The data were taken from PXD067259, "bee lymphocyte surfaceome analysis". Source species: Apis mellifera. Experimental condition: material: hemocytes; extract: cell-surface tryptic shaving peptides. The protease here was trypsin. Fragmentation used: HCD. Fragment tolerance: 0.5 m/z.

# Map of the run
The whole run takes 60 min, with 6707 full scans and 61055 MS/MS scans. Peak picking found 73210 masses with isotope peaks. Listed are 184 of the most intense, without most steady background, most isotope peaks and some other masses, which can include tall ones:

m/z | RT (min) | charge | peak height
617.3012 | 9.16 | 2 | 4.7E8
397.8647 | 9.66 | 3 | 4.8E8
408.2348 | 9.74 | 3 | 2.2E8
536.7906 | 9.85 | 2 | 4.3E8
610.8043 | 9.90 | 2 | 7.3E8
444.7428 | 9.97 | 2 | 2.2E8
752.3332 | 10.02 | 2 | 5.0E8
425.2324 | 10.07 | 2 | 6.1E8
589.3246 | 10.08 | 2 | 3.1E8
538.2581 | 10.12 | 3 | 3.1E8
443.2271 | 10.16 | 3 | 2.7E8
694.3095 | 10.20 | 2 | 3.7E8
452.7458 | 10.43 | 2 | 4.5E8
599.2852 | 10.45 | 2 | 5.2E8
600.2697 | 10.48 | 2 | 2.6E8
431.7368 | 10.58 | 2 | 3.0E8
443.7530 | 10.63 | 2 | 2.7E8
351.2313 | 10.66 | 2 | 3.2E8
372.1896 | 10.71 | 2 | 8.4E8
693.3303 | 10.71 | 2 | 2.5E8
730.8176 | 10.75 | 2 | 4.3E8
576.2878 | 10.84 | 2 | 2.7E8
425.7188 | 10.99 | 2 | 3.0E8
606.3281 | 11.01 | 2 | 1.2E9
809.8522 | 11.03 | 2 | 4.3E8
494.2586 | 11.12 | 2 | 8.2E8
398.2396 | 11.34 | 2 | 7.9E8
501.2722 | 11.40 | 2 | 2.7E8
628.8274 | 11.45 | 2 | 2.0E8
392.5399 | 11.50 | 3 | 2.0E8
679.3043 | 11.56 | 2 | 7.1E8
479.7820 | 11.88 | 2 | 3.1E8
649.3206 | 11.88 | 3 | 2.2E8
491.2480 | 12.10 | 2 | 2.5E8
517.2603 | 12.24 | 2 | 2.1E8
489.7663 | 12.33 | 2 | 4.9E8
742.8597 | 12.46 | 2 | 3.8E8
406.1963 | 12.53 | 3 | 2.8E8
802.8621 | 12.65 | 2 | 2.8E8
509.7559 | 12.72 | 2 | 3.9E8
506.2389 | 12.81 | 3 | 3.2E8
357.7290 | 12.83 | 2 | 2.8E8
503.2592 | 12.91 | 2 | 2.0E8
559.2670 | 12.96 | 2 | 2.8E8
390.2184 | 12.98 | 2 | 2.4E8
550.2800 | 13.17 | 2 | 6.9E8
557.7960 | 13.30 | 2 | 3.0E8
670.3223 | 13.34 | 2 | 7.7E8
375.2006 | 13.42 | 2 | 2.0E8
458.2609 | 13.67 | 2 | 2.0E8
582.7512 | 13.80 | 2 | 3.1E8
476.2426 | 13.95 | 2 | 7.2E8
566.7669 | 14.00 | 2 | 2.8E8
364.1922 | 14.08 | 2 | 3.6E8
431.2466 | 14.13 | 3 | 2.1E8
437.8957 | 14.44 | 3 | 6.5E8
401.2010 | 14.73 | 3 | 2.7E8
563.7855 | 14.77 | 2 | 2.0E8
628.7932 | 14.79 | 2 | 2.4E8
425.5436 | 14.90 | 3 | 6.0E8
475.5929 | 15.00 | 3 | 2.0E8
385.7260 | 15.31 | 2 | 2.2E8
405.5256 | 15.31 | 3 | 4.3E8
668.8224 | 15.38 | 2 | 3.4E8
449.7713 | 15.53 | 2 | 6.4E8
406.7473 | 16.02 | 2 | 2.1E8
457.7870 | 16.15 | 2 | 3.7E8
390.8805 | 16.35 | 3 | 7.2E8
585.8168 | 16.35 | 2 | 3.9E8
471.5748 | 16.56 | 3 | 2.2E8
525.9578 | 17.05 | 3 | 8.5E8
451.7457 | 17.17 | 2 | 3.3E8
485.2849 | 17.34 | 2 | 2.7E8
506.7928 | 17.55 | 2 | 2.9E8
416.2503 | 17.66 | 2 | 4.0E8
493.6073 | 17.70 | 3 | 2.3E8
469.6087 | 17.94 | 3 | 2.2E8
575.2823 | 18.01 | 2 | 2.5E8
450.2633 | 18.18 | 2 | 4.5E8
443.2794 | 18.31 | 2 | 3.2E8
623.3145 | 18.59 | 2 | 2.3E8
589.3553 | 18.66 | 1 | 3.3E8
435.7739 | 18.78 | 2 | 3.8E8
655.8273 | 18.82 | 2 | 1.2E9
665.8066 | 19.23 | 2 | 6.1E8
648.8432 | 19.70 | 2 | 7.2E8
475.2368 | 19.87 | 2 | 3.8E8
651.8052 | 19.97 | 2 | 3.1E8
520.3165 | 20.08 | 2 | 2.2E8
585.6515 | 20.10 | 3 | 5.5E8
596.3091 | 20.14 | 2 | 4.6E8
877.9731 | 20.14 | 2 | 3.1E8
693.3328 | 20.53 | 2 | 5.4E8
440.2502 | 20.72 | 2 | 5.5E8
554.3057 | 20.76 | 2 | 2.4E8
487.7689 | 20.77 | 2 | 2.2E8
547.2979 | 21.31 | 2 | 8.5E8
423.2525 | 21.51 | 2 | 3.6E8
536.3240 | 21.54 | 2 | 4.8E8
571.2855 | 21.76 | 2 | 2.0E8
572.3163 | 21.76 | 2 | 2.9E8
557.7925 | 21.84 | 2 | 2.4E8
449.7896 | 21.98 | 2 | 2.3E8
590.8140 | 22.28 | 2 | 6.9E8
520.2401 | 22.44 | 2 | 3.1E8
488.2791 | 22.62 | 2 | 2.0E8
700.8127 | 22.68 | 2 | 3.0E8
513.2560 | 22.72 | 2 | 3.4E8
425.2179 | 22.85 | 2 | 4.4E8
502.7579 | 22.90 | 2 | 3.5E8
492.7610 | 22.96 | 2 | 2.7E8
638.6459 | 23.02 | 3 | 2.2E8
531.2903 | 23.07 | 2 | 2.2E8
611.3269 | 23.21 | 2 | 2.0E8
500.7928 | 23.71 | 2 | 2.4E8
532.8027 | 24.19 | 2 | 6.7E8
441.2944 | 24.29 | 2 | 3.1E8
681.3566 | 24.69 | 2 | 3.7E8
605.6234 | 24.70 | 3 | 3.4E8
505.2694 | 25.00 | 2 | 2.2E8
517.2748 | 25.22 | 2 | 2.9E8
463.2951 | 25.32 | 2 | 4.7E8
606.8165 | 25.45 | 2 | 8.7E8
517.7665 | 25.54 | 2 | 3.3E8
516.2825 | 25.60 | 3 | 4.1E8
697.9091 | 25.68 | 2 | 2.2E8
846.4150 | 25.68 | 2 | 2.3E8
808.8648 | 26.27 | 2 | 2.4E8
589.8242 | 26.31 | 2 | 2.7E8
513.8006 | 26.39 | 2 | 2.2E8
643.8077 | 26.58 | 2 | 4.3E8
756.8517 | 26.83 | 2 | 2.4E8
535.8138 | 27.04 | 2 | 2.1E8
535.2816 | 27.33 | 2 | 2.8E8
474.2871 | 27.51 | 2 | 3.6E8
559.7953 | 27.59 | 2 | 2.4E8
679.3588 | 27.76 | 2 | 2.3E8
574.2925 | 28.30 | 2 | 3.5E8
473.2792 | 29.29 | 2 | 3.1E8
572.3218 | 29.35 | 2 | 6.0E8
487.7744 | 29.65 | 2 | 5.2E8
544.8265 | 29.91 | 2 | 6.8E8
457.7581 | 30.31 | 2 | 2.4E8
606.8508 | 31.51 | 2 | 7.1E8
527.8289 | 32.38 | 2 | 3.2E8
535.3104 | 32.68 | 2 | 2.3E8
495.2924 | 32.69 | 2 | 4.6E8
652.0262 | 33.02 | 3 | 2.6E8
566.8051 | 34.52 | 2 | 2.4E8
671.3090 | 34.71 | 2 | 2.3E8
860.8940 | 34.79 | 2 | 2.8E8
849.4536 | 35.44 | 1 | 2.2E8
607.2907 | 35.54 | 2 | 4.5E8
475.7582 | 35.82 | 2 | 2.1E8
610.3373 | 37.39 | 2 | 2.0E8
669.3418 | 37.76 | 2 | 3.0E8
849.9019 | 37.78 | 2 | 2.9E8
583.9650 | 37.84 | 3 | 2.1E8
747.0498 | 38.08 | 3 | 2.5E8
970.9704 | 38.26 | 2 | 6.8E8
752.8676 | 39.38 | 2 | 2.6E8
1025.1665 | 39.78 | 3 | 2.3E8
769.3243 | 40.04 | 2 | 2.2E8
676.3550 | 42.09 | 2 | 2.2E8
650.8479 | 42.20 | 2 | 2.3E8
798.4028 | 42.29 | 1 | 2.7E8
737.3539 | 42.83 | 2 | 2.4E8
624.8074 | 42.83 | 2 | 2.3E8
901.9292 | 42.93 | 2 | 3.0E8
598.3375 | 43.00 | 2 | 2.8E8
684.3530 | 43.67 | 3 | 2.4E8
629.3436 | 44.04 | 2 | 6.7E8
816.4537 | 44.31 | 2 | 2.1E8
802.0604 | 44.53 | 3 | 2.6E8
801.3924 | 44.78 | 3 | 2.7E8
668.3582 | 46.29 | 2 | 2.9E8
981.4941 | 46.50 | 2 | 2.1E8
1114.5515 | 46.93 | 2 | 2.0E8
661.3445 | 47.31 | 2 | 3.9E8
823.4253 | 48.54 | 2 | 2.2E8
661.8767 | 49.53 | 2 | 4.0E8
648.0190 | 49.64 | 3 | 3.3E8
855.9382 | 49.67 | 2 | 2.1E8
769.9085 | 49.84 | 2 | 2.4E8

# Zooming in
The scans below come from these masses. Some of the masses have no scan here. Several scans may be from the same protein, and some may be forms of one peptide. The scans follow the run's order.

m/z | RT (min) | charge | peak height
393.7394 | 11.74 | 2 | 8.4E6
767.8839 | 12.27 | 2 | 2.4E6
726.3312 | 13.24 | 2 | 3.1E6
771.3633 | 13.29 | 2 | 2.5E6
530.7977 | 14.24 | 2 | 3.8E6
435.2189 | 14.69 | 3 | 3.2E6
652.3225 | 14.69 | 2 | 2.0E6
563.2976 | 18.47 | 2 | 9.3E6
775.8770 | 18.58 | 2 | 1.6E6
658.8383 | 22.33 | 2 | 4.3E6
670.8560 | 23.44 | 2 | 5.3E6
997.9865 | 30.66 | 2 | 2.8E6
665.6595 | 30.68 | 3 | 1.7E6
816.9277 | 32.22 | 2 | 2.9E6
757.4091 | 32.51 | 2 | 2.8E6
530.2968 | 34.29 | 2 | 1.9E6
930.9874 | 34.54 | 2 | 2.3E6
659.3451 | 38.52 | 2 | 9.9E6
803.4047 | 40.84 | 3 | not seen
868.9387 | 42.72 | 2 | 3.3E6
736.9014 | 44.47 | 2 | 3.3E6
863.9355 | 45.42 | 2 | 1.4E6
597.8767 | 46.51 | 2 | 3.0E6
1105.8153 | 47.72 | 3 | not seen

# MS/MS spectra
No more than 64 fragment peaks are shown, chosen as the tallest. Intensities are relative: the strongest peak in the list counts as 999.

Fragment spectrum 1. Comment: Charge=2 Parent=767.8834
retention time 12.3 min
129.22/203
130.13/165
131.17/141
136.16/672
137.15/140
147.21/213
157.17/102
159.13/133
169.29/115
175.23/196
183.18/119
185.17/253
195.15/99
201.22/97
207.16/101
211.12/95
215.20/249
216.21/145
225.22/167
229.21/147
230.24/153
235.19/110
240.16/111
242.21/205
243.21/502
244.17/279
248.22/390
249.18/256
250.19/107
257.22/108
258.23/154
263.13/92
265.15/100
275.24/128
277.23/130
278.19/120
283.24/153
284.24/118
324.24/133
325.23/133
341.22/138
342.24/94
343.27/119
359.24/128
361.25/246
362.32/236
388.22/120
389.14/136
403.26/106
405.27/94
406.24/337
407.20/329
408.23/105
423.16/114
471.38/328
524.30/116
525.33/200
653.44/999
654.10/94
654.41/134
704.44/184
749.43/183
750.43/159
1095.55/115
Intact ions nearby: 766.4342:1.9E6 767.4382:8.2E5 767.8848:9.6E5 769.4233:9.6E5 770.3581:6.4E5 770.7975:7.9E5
Assigned peaks: 147.21 = y1 +K | 275.24 = y2 +Q | 471.38 = y4 +PV | 159.13 = b2 +AS | 361.25 = b4 +TT | 129.22 = y1-H2O | 257.22 = y2-H2O | 258.23 = y2-NH3 | 242.21 = b3-H2O | 343.27 = b4-H2O
Assignment: ASTTTEGLDSTPVQK
Match confidence: high
From: Spectrin beta chain, non-erythrocytic 5 isoform X1 (LOC413332, A0A7M7GKC3)

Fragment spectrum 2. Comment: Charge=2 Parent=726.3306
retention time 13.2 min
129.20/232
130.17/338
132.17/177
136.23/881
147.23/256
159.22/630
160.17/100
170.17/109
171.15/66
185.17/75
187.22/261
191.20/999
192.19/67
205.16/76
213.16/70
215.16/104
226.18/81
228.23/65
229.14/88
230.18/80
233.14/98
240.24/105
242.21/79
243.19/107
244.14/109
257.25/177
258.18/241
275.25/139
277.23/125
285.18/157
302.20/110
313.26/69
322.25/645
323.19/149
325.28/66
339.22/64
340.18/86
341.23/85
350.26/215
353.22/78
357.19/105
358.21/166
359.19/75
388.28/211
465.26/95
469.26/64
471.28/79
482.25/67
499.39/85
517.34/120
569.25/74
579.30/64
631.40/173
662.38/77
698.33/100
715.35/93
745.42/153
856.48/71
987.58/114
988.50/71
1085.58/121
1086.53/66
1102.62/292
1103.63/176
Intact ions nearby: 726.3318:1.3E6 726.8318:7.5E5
Assigned peaks: 147.23 = y1 +K | 275.25 = y2 +Q | 388.28 = y3 +L | 517.34 = y4 +E | 631.40 = y5 +N | 745.42 = y6 +N | 987.58 = y8 +NQ | 1102.62 = y9 +D | 350.26 = b2 +YW | 465.26 = b3 +D | 579.30 = b4 +N | 129.20 = y1-H2O | 130.17 = y1-NH3 | 257.25 = y2-H2O | 258.18 = y2-NH3 | 499.39 = y4-H2O | 856.48 = y7-NH3 | 1085.58 = y9-NH3 | 322.25 = a2 | 159.22 = imm W | 988.50 = y8+i | 1086.53 = y9-NH3+i | 1103.63 = y9+i
Assignment: YWDNQNNELQK
Match confidence: very high
From: U3 small nucleolar RNA-associated protein 14 homolog A (LOC413758, A0A7M7MPZ0)

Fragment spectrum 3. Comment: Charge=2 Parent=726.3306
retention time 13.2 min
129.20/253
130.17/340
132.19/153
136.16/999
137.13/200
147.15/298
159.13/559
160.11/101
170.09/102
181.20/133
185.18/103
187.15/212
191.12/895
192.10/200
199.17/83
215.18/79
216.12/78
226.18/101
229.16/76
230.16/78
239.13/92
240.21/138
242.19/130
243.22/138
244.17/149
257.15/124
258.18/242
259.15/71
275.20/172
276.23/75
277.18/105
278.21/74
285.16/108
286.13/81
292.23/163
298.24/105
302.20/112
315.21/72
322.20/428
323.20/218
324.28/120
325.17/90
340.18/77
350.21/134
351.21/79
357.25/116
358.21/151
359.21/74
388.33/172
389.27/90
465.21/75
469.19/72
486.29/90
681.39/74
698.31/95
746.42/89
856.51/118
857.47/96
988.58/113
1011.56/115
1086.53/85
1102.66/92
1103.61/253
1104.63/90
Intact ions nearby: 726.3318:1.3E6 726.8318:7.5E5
Same precursor as scan 2 and at about the same time. Shared peaks include scan 2's b2, b3, y1, y2, y3 and y9.
Assigned peaks: 147.15 = y1 +K | 275.20 = y2 +Q | 388.33 = y3 +L | 1102.66 = y9 | 350.21 = b2 +YW | 465.21 = b3 +D | 129.20 = y1-H2O | 130.17 = y1-NH3 | 257.15 = y2-H2O | 258.18 = y2-NH3 | 856.51 = y7-NH3 | 322.20 = a2 | 159.13 = imm W
Assignment: YWDNQNNELQK
Match confidence: very high
From: U3 small nucleolar RNA-associated protein 14 homolog A (LOC413758, A0A7M7MPZ0)

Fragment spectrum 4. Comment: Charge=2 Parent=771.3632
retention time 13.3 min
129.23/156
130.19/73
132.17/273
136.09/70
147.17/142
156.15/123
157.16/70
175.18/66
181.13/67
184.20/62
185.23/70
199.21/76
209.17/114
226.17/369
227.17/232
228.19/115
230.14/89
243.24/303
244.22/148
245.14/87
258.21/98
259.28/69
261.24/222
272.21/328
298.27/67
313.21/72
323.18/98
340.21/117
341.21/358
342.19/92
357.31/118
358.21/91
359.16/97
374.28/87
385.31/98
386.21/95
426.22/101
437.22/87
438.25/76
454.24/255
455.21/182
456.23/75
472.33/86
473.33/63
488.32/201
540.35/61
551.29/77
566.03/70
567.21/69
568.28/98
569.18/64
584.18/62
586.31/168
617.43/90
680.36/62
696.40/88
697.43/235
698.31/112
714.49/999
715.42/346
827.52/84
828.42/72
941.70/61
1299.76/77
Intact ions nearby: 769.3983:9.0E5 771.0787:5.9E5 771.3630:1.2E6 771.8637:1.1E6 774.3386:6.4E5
Assigned peaks: 147.17 = y1 +K | 261.24 = y2 +N | 374.28 = y3 +L | 488.32 = y4 +N | 617.43 = y5 +E | 714.49 = y6 +P | 827.52 = y7 +I | 941.70 = y8 +N | 1299.76 = y11 +NDE | 243.24 = b2 +NQ | 472.33 = b4 +ND | 828.42 = b7 +ENI | 129.23 = y1-H2O | 696.40 = y6-H2O | 226.17 = b2-NH3 | 340.21 = b3-NH3 | 454.24 = b4-H2O | 357.31 = b3 or y3-NH3 | 697.43 = y6-NH3 or b6-H2O
Assignment: NQNDENIPENLNK
Match confidence: very high
From: U3 small nucleolar RNA-associated protein 14 homolog A (LOC413758, A0A7M7MPZ0)

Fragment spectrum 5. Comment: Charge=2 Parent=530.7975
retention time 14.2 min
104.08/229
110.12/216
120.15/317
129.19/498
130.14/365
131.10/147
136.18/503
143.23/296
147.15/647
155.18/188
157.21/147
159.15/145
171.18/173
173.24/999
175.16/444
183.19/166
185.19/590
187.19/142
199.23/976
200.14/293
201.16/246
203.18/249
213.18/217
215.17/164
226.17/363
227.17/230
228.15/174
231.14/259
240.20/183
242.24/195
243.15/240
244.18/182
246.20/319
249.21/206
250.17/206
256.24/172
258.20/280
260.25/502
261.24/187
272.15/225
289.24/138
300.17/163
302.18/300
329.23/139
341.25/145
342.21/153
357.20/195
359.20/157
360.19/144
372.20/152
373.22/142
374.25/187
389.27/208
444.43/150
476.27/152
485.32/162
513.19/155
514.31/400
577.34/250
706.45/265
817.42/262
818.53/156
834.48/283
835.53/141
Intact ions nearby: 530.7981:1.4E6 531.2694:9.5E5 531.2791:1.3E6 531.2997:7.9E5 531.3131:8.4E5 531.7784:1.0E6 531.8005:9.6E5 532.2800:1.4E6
Assigned peaks: 147.15 = y1 +K | 260.25 = y2 +L | 389.27 = y3 +E | 476.27 = y4 +S | 577.34 = y5 +T | 289.24 = y5(2+) | 706.45 = y6 +E | 834.48 = y7 +Q | 129.19 = y1-H2O | 242.24 = y2-H2O | 817.42 = y7-NH3 | 199.23 = a2 | 818.53 = y7-NH3+i | 835.53 = y7+i
Assignment: LLQETSELK
Match confidence: very high
From: Spectrin beta chain, non-erythrocytic 5 isoform X1 (LOC413332, A0A7M7GKC3)

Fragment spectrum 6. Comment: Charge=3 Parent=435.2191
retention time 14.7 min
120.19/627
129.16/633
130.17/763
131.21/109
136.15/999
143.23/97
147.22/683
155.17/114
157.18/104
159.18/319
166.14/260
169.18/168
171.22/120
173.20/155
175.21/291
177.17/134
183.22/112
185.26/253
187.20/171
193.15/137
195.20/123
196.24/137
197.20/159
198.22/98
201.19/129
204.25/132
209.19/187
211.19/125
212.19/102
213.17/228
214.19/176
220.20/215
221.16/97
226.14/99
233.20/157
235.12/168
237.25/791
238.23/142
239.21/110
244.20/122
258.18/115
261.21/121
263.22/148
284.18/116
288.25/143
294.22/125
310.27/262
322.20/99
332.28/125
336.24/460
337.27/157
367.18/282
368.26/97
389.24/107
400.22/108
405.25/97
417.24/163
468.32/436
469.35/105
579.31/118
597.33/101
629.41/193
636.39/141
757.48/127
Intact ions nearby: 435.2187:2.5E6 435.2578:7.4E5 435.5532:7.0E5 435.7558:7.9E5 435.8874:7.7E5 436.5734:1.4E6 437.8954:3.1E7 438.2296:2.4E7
Assigned peaks: 147.22 = y1 +K | 310.27 = y2 +Y | 367.18 = y3 +G | 468.32 = y4 +T | 597.33 = y5 +E | 237.25 = b2 +VH | 336.24 = b3 +V | 636.39 = b5 +WN | 129.16 = y1-H2O | 130.17 = y1-NH3 | 209.19 = a2 | 579.31 = b10(2+) or y5-H2O | 136.15 = imm Y | 159.18 = imm W | 368.26 = y3+i
Assignment: VHVWNAETGYK
Match confidence: very high
From: WD repeat-containing protein 82 (LOC411879, A0A7M7MP02)

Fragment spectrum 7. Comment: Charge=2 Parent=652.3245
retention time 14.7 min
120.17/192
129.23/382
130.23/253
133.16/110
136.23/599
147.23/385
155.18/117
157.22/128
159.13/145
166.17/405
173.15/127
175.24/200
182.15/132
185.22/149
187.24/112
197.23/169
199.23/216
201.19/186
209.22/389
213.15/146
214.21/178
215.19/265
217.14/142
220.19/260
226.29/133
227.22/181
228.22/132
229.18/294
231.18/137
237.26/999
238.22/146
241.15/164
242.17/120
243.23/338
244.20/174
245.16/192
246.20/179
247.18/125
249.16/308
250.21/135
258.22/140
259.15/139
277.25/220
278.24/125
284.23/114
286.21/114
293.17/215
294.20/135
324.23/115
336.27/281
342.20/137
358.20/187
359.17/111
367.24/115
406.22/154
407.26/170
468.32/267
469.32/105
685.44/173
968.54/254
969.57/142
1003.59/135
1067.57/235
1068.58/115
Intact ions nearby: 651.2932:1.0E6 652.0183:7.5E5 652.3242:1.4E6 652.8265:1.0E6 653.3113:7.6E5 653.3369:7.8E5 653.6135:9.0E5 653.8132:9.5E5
Same neutral mass as scan 6, at another charge and at about the same time. Shared peaks include scan 6's b2, b3, y1, y3 and y4.
Assigned peaks: 147.23 = y1 +K | 367.24 = y3 +GY | 468.32 = y4 +T | 968.54 = y8 | 1067.57 = y9 +V | 237.26 = b2 +VH | 336.27 = b3 +V | 129.23 = y1-H2O | 293.17 = y2-NH3 | 209.22 = a2 | 136.23 = imm Y | 159.13 = imm W | 469.32 = y4+i | 969.57 = y8+i | 1068.58 = y9+i
Assignment: VHVWNAETGYK
Match confidence: very high
From: WD repeat-containing protein 82 (LOC411879, A0A7M7MP02)

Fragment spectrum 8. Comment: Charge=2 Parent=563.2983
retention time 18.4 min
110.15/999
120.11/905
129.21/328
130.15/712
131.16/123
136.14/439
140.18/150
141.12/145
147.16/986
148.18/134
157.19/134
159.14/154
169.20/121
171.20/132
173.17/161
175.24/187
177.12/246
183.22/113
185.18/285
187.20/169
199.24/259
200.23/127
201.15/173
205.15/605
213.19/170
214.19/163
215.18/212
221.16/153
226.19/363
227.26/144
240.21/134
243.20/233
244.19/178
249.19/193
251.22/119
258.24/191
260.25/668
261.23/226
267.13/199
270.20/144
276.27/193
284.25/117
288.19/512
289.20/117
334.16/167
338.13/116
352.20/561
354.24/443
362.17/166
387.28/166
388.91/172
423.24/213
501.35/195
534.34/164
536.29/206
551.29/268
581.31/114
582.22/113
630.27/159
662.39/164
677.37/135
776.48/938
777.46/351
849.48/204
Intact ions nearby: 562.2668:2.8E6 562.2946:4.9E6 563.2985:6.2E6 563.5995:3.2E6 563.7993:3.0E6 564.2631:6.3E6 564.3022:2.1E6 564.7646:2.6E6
Assigned peaks: no ion series assigned
Assignment: unassigned

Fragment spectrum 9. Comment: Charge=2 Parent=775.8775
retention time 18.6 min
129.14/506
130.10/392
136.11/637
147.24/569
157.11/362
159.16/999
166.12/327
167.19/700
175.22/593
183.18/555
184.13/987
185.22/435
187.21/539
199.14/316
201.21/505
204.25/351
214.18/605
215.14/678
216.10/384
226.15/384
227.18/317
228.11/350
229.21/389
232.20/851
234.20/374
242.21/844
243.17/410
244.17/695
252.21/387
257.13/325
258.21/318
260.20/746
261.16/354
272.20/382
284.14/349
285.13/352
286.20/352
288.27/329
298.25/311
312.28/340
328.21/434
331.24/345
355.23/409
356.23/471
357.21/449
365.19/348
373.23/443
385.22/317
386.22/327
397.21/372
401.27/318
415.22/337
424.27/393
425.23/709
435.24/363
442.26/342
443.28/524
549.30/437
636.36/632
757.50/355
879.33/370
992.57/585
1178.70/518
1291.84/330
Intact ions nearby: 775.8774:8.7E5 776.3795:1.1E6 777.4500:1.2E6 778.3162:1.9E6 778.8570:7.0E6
Assigned peaks: 147.24 = y1 +K | 234.20 = y2 +S | 435.24 = y4 +SN | 549.30 = y5 +N | 636.36 = y6 +S | 879.33 = y8 +NE | 992.57 = y9 +I | 1178.70 = y11 +SV | 1291.84 = y12 +I | 260.20 = b2 +QM | 373.23 = b3 +I | 129.14 = y1-H2O | 242.21 = b2-H2O | 355.23 = b3-H2O | 356.23 = b3-NH3 | 442.26 = b4-H2O | 443.28 = b4-NH3 | 232.20 = a2
Assignment: QMISVINESNSNSK
Match confidence: very high
From: U3 small nucleolar RNA-associated protein 14 homolog A (LOC413758, A0A7M7MPZ0)

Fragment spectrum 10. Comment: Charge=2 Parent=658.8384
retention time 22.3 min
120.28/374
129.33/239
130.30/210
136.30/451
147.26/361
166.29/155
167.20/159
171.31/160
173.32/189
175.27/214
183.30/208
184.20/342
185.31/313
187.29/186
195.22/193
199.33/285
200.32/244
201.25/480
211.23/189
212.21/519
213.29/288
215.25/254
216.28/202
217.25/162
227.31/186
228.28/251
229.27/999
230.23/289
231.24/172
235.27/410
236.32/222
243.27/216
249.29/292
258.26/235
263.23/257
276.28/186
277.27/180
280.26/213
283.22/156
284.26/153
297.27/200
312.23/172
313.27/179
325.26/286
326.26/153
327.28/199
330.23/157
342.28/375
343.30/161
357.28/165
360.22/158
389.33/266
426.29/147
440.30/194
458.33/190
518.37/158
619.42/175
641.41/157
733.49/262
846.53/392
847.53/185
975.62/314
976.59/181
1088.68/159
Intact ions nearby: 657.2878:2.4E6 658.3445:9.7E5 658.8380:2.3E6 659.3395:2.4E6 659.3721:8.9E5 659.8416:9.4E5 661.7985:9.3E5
Assigned peaks: 147.26 = y1 +K | 276.28 = y2 +E | 389.33 = y3 +L | 518.37 = y4 +E | 619.42 = y5 +T | 733.49 = y6 +N | 846.53 = y7 +L | 975.62 = y8 +E | 1088.68 = y9 +L | 229.27 = b2 +NN | 342.28 = b3 +L | 258.26 = y2-H2O | 211.23 = b2-H2O | 212.21 = b2-NH3 | 325.26 = b3-NH3 | 201.25 = a2 | 847.53 = y7+i | 976.59 = y8+i
Assignment: NNLELNTELEK
Match confidence: very high
From: U3 small nucleolar RNA-associated protein 14 homolog A (LOC413758, A0A7M7MPZ0)

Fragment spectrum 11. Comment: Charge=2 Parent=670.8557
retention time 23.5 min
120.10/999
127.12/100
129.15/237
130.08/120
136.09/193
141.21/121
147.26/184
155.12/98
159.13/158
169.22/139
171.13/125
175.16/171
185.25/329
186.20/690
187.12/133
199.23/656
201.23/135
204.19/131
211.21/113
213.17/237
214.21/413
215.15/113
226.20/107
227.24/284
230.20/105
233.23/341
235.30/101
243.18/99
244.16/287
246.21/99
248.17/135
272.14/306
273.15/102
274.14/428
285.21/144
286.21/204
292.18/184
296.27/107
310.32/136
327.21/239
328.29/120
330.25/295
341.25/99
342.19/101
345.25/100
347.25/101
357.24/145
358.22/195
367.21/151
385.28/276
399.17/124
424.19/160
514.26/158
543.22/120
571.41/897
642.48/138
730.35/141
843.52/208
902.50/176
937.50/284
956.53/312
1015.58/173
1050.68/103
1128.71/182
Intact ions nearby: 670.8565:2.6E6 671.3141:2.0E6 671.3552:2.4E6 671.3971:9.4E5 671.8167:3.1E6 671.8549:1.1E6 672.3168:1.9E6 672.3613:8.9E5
Assigned peaks: 147.26 = y1 +K | 358.22 = y3 +NP | 730.35 = y6 +EQD | 843.52 = y7 +L | 956.53 = y8 +I | 642.48 = y11(2+) +DVI | 272.14 = b3 +GDV | 385.28 = b4 +I | 129.15 = y1-H2O | 226.20 = y2-H2O | 341.25 = y3-NH3 | 155.12 = b2-H2O | 367.21 = b4-H2O | 357.24 = a4 | 244.16 = y2 or a3
Assignment: GDVIILEQDNPK
Match confidence: very high
From: U3 small nucleolar RNA-associated protein 14 homolog A (LOC413758, A0A7M7MPZ0)

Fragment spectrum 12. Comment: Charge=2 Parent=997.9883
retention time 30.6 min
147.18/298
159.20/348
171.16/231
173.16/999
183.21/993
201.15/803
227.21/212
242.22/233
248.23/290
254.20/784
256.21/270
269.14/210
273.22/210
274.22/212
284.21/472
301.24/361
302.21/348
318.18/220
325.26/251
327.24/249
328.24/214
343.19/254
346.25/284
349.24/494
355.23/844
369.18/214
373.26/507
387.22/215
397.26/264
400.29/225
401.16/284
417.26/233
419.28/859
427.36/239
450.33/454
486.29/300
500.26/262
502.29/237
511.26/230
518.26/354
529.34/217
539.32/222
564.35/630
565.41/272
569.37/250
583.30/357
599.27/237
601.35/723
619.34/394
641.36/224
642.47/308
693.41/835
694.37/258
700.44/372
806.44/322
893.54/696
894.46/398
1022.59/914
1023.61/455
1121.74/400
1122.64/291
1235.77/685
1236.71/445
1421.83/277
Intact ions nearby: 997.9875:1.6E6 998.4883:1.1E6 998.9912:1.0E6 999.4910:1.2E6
Assigned peaks: 147.18 = y1 +K | 248.23 = y2 +T | 349.24 = y3 +T | 450.33 = y4 +T | 564.35 = y5 +N | 693.41 = y6 +E | 806.44 = y7 +I | 893.54 = y8 +S | 1022.59 = y9 +E | 1121.74 = y10 +V | 1235.77 = y11 +N | 1421.83 = y12 +W | 201.15 = b2 +VT | 373.26 = b4 +AT | 183.21 = b2-H2O | 254.20 = b3-H2O | 355.23 = b4-H2O | 173.16 = a2 | 159.20 = imm W | 565.41 = y5+i | 694.37 = y6+i | 894.46 = y8+i | 1023.61 = y9+i | 1122.64 = y10+i | 1236.71 = y11+i
Assignment: VTATSNWNVESIENTTTK
Match confidence: very high
From: U3 small nucleolar RNA-associated protein 14 homolog A (LOC413758, A0A7M7MPZ0)

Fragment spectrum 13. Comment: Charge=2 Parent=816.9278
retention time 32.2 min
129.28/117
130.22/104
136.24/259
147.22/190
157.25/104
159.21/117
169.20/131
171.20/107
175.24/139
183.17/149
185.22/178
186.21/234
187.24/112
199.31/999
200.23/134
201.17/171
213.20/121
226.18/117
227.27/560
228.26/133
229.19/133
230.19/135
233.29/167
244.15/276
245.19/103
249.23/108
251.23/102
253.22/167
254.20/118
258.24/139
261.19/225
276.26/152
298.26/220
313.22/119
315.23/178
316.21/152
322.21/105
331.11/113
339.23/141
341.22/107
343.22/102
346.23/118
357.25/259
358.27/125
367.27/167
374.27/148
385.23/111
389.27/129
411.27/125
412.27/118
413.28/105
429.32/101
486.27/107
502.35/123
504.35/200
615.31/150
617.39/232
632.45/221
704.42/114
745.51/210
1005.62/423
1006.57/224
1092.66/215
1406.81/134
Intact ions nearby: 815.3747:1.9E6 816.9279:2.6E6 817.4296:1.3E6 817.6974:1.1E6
Assigned peaks: 147.22 = y1 +K | 276.26 = y2 +E | 389.27 = y3 +I | 504.35 = y4 +D | 632.45 = y5 +Q | 745.51 = y6 +I | 1005.62 = y8 +PY | 1092.66 = y9 +S | 1406.81 = y12 +ANE | 227.27 = b2 +LI | 298.26 = b3 +A | 129.28 = y1-H2O | 258.24 = y2-H2O | 199.31 = a2 | 136.24 = imm Y | 1006.57 = y8+i
Assignment: LIANESPYIQDIEK
Match confidence: very high
From: Spectrin beta chain, non-erythrocytic 5 isoform X1 (LOC413332, A0A7M7GKC3)

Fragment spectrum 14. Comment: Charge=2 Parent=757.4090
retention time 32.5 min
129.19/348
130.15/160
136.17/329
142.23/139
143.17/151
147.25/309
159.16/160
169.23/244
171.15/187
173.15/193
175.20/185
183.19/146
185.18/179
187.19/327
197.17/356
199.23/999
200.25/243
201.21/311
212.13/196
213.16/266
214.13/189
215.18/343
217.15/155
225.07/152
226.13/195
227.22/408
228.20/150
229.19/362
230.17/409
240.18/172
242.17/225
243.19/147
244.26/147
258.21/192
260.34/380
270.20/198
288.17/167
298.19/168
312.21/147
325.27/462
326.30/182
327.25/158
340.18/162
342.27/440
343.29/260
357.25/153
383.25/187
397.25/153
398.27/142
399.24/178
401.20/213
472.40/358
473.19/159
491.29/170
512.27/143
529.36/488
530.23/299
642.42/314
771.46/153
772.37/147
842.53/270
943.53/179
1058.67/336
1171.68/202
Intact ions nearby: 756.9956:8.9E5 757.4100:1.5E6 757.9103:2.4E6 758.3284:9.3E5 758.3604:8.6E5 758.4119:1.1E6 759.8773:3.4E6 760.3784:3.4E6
Assigned peaks: 147.25 = y1 +K | 260.34 = y2 +L | 472.40 = y4 +PD | 529.36 = y5 +G | 642.42 = y6 +L | 771.46 = y7 +E | 842.53 = y8 +A | 943.53 = y9 +T | 1058.67 = y10 +D | 1171.68 = y11 +L | 215.18 = b2 +IT | 343.29 = b3 +Q | 129.19 = y1-H2O | 197.17 = b2-H2O | 325.27 = b3-H2O | 187.19 = a2
Assignment: ITQLDTAELGPDLK
Match confidence: very high
From: Spectrin beta chain, non-erythrocytic 5 isoform X1 (LOC413332, A0A7M7GKC3)

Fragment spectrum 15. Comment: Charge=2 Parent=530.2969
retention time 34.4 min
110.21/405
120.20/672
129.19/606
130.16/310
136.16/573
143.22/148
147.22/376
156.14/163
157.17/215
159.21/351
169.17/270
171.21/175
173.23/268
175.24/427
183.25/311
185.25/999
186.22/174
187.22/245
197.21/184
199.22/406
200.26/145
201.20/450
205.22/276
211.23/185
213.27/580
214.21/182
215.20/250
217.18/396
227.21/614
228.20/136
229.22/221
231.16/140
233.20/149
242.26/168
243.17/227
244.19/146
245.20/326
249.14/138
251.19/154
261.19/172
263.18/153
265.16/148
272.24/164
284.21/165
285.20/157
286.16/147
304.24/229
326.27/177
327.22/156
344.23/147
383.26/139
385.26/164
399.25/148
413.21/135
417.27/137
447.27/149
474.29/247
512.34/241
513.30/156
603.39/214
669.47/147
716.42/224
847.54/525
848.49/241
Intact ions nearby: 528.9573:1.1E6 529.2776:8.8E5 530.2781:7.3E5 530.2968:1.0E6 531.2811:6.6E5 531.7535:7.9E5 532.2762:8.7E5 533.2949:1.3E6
Assigned peaks: 175.24 = y1 +R | 474.29 = y4 +ALD | 603.39 = y5 +E | 716.42 = y6 +L | 847.54 = y7 +M | 213.27 = b2 +VI | 344.23 = b3 +M | 157.17 = y1-H2O | 272.24 = y2-H2O | 326.27 = b3-H2O | 185.25 = a2 | 848.49 = y7+i
Assignment: VIMLEALDR
Match confidence: very high
From: Small nuclear ribonucleoprotein G (552827, A0A7M7TFZ3)

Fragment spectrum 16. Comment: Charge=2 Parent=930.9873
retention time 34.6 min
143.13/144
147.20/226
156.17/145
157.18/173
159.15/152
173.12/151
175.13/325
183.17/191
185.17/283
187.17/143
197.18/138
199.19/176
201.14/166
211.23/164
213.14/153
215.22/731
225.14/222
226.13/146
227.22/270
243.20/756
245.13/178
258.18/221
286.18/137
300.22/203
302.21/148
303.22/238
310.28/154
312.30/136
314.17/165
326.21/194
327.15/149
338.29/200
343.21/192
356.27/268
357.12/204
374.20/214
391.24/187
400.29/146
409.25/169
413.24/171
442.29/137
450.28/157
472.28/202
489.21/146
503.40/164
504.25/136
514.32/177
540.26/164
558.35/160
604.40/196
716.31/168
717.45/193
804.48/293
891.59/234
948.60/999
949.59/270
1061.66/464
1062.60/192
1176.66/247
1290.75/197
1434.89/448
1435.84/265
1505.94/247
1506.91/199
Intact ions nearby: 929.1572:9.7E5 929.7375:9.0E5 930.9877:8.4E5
Assigned peaks: 175.13 = y1 +R | 303.22 = y2 +Q | 503.40 = y4 +TV | 604.40 = y5 +T | 717.45 = y6 +L | 804.48 = y7 +S | 891.59 = y8 +S | 948.60 = y9 +G | 1061.66 = y10 +L | 1176.66 = y11 +D | 1290.75 = y12 +N | 1434.89 = y14 +GS | 1505.94 = y15 +A | 243.20 = b2 +EL | 356.27 = b3 +L | 157.18 = y1-H2O | 286.18 = y2-NH3 | 225.14 = b2-H2O | 338.29 = b3-H2O | 409.25 = b4-H2O | 215.22 = a2 | 949.59 = y9+i | 1062.60 = y10+i | 1435.84 = y14+i | 1506.91 = y15+i
Assignment: ELLAGSNDLGSSLTTVQR
Match confidence: very high
From: Spectrin beta chain, non-erythrocytic 5 isoform X1 (LOC413332, A0A7M7GKC3)

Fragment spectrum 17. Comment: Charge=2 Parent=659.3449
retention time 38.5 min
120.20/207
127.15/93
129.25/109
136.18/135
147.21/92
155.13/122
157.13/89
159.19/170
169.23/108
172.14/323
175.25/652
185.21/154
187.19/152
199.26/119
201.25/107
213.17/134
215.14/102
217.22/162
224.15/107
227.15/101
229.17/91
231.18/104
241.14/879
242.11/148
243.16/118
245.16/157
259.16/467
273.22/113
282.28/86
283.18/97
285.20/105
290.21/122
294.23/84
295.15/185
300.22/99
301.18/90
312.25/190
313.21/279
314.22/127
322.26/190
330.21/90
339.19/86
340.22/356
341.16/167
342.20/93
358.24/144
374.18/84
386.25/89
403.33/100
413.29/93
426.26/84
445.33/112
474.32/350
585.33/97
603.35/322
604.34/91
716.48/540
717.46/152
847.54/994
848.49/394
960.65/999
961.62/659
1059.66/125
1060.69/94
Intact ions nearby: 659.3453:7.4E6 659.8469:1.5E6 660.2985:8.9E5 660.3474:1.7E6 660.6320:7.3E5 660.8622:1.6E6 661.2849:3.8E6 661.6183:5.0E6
Compared with scan 15, this peptide measures about 258.10 Da heavier. The peaks in common include that scan's y1, y4, y5, y6 and y7.
Assigned peaks: 175.25 = y1 +R | 290.21 = y2 +D | 403.33 = y3 +L | 474.32 = y4 +A | 603.35 = y5 +E | 716.48 = y6 +L | 847.54 = y7 +M | 960.65 = y8 +I | 1059.66 = y9 +V | 172.14 = b2 +GN | 259.16 = b3 +S | 358.24 = b4 +V | 157.13 = y1-H2O | 273.22 = y2-NH3 | 386.25 = y3-NH3 | 155.13 = b2-NH3 | 241.14 = b3-H2O | 340.22 = b4-H2O | 231.18 = a3 | 330.21 = a4 | 585.33 = b6-NH3 or y5-H2O | 604.34 = y5+i | 717.46 = y6+i | 848.49 = y7+i | 961.62 = y8+i | 1060.69 = y9+i
Assignment: GNSVIMLEALDR
Match confidence: very high
From: Small nuclear ribonucleoprotein G (552827, A0A7M7TFZ3)

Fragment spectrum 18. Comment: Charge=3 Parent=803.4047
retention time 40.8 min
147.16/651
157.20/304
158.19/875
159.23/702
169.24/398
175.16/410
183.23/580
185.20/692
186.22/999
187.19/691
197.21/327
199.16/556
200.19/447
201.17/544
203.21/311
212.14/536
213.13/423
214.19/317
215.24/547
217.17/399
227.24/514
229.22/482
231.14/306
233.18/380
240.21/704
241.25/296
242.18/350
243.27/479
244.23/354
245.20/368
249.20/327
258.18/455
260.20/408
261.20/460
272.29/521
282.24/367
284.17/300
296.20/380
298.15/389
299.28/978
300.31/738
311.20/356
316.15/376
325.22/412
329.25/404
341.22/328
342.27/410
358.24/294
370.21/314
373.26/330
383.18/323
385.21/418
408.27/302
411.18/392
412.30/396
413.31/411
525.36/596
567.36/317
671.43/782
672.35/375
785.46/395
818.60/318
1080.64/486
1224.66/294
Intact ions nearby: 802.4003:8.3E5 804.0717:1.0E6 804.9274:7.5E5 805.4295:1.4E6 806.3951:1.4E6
Assigned peaks: no ion series assigned
Assignment: unknown

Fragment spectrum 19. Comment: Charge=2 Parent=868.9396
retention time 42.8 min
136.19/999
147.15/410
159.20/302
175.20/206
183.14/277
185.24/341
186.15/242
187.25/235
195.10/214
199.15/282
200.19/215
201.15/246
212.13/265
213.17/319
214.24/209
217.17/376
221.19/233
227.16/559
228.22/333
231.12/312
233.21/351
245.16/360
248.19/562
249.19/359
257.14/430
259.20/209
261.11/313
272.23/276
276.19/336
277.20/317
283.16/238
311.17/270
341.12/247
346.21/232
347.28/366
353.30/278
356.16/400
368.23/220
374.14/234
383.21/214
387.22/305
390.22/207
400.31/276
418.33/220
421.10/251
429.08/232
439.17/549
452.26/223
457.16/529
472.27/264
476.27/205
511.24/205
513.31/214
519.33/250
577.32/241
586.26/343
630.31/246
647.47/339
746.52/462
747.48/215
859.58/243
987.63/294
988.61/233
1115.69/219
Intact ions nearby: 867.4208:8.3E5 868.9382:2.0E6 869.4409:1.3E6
Assigned peaks: 147.15 = y1 +K | 248.19 = y2 +T | 347.28 = y3 +V | 418.33 = y4 +A | 519.33 = y5 +T | 647.47 = y6 +Q | 746.52 = y7 +V | 859.58 = y8 +I | 987.63 = y9 +Q | 1115.69 = y10 +Q | 245.16 = b2 +ED | 374.14 = b3 +E | 400.31 = y4-H2O | 630.31 = y6-NH3 | 227.16 = b2-H2O | 356.16 = b3-H2O | 457.16 = b4-H2O | 217.17 = a2 | 346.21 = a3 | 747.48 = y7+i | 988.61 = y9+i
Assignment: EDETFQQIVQTAVTK
Match confidence: very high
From: Cleavage and polyadenylation specificity factor 73 (102653588, A0A7M7LN24)

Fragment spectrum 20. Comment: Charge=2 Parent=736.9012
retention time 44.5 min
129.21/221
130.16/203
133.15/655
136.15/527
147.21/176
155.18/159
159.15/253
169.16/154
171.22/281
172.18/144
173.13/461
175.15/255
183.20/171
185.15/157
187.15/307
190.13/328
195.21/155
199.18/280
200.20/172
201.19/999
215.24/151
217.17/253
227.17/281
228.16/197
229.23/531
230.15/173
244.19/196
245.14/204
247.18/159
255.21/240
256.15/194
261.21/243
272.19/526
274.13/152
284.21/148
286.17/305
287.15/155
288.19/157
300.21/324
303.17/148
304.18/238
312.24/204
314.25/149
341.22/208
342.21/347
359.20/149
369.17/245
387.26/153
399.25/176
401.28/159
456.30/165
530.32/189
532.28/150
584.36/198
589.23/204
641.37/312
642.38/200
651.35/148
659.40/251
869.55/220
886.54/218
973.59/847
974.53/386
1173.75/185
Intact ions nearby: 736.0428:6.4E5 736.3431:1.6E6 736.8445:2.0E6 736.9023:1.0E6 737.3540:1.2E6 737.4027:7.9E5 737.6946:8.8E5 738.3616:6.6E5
Assigned peaks: 175.15 = y1 +R | 288.19 = y2 +I | 401.28 = y3 +L | 530.32 = y4 +E | 659.40 = y5 +E | 886.54 = y7 +QV | 973.59 = y8 +S | 1173.75 = y10 +SI | 171.22 = b2 +LG | 300.21 = b3 +E | 387.26 = b4 +S | 641.37 = y5-H2O | 869.55 = y7-NH3 | 369.17 = b4-H2O | 272.19 = a3 | 359.20 = a4 | 974.53 = y8+i
Assignment: LGESISQVEELIR
Match confidence: very high
From: Spectrin beta chain, non-erythrocytic 5 isoform X1 (LOC413332, A0A7M7GKC3)

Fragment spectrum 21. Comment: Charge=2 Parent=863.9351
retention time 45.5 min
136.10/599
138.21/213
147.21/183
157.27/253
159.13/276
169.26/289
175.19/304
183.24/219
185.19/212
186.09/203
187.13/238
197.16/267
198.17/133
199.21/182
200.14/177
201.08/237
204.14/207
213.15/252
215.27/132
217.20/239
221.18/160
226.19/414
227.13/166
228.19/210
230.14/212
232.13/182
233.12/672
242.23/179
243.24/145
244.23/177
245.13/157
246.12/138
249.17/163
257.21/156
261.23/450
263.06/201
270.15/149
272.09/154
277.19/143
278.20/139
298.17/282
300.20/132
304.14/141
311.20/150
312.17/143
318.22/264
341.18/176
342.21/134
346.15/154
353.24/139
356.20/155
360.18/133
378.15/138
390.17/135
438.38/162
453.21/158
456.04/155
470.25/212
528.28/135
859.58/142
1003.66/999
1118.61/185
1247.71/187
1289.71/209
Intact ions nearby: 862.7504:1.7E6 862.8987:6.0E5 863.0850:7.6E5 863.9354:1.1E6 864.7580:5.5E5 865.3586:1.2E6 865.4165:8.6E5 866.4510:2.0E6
Assigned peaks: 175.19 = y1 +R | 304.14 = y2 +E | 859.58 = y7 | 1289.71 = y10 +DEW | 213.15 = b2 +LV | 438.38 = b4 +PQ | 185.19 = a2 | 159.13 = imm W
Assignment: LVPQDEWVDEIVER
Match confidence: high
From: Spectrin beta chain, non-erythrocytic 5 isoform X1 (LOC413332, A0A7M7GKC3)

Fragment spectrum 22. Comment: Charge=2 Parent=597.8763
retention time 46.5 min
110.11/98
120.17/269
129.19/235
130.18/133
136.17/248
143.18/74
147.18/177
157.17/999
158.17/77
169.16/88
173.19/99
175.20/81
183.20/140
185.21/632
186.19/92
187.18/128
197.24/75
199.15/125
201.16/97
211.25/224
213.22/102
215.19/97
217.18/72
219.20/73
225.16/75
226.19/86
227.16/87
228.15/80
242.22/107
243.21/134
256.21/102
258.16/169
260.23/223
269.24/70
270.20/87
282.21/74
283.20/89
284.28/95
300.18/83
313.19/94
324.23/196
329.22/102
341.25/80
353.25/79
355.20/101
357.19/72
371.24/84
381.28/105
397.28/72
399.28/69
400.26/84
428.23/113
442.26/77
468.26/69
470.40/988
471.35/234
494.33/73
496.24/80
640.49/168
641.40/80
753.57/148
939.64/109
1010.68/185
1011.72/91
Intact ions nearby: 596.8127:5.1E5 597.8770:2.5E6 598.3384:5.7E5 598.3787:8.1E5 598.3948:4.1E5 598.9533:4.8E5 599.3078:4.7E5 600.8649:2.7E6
Assigned peaks: no ion series assigned
Assignment: none found

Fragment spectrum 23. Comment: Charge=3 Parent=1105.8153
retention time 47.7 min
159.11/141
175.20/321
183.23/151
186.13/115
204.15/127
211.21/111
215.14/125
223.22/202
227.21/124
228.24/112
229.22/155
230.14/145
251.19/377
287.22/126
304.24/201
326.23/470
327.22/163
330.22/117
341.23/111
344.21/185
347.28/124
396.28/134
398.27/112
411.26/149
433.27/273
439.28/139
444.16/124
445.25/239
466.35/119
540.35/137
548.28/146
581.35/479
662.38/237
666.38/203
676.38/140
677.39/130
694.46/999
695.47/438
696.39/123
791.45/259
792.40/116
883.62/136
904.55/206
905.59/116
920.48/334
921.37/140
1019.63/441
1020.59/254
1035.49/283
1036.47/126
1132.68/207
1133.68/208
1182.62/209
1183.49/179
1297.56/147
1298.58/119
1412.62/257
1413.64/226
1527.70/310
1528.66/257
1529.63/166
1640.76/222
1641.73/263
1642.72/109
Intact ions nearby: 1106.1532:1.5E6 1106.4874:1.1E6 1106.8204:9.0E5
Assigned peaks: 175.20 = y1 +R | 304.24 = y2 +E | 433.27 = y3 +E | 548.28 = y4 +D | 662.38 = y5 +N | 791.45 = y6 +E | 920.48 = y7 +E | 1035.49 = y8 +D | 1182.62 = y9 +F | 1297.56 = y10 +D | 1412.62 = y11 +D | 1527.70 = y12 +D | 1640.76 = y13 +L | 251.19 = b2 +HL | 183.23 = b3(2+) +N | 466.35 = b4 +T | 581.35 = b5 +D | 694.46 = b6 +L | 904.55 = b8 +PI | 1019.63 = b9 +D | 1132.68 = b10 +I | 287.22 = y2-NH3 | 347.28 = b3-H2O | 676.38 = b6-H2O | 223.22 = a2 | 396.28 = b7(2+) or y6(2+) | 695.47 = b6+i | 792.40 = y6+i | 905.59 = b8+i | 921.37 = y7+i | 1020.59 = b9+i | 1036.47 = y8+i | 1183.49 = y9+i | 1298.58 = y10+i | 1413.64 = y11+i | 1528.66 = y12+i | 1641.73 = y13+i
Assignment: HLNTDLPIDITGGNDVLDDDFDEENDEER
Match confidence: very high
From: U3 small nucleolar RNA-associated protein 14 homolog A (LOC413758, A0A7M7MPZ0)

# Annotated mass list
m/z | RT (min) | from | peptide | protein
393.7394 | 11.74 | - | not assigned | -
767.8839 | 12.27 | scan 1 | ASTTTEGLDSTPVQK | Spectrin beta chain, non-erythrocytic 5 isoform X1 (A0A7M7GKC3)
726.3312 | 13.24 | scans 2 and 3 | YWDNQNNELQK | U3 small nucleolar RNA-associated protein 14 homolog A (A0A7M7MPZ0)
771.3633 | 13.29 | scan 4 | NQNDENIPENLNK | U3 small nucleolar RNA-associated protein 14 homolog A (A0A7M7MPZ0)
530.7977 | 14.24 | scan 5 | LLQETSELK | Spectrin beta chain, non-erythrocytic 5 isoform X1 (A0A7M7GKC3)
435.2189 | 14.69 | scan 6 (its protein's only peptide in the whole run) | VHVWNAETGYK | WD repeat-containing protein 82 (A0A7M7MP02) (rests on one peptide)
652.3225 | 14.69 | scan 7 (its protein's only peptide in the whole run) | VHVWNAETGYK | WD repeat-containing protein 82 (A0A7M7MP02) (rests on one peptide)
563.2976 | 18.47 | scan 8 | not assigned | -
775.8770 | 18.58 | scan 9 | QMISVINESNSNSK | U3 small nucleolar RNA-associated protein 14 homolog A (A0A7M7MPZ0)
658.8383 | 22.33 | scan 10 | NNLELNTELEK | U3 small nucleolar RNA-associated protein 14 homolog A (A0A7M7MPZ0)
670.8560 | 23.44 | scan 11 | GDVIILEQDNPK | U3 small nucleolar RNA-associated protein 14 homolog A (A0A7M7MPZ0)
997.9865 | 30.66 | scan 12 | VTATSNWNVESIENTTTK | U3 small nucleolar RNA-associated protein 14 homolog A (A0A7M7MPZ0)
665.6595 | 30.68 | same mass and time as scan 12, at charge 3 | VTATSNWNVESIENTTTK | U3 small nucleolar RNA-associated protein 14 homolog A (A0A7M7MPZ0)
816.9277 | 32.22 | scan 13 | LIANESPYIQDIEK | Spectrin beta chain, non-erythrocytic 5 isoform X1 (A0A7M7GKC3)
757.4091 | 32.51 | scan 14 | ITQLDTAELGPDLK | Spectrin beta chain, non-erythrocytic 5 isoform X1 (A0A7M7GKC3)
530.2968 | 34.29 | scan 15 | VIMLEALDR | Small nuclear ribonucleoprotein G (A0A7M7TFZ3)
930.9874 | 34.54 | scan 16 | ELLAGSNDLGSSLTTVQR | Spectrin beta chain, non-erythrocytic 5 isoform X1 (A0A7M7GKC3)
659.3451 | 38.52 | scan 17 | GNSVIMLEALDR | Small nuclear ribonucleoprotein G (A0A7M7TFZ3)
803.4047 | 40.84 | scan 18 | not assigned | -
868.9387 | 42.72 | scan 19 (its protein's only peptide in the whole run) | EDETFQQIVQTAVTK | Cleavage and polyadenylation specificity factor 73 (A0A7M7LN24) (rests on one peptide)
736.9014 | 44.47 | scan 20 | LGESISQVEELIR | Spectrin beta chain, non-erythrocytic 5 isoform X1 (A0A7M7GKC3)
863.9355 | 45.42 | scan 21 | LVPQDEWVDEIVER | Spectrin beta chain, non-erythrocytic 5 isoform X1 (A0A7M7GKC3)
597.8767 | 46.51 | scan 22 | not assigned | -
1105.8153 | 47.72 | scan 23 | HLNTDLPIDITGGNDVLDDDFDEENDEER | U3 small nucleolar RNA-associated protein 14 homolog A (A0A7M7MPZ0)

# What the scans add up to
- Scans 1, 5, 13, 14, 16, 20 and 21: 7 peptides of Spectrin beta chain, non-erythrocytic 5 isoform X1 (LOC413332, A0A7M7GKC3). These scans cover residues 859-872, 1146-1159, 1932-1945, 2927-2935, 3069-3086, 3608-3620 and 3726-3740 of its 4234 residues.
- Scans 2, 3, 4, 9, 10, 11, 12 and 23: 7 peptides of U3 small nucleolar RNA-associated protein 14 homolog A (LOC413758, A0A7M7MPZ0). These scans cover residues 356-366, 406-432, 498-515, 601-611, 641-669 and 743-754 of its 850 residues.
- Scans 15 and 17: 2 peptides of Small nuclear ribonucleoprotein G (552827, A0A7M7TFZ3). These scans cover residues 64-75 of its 76 residues.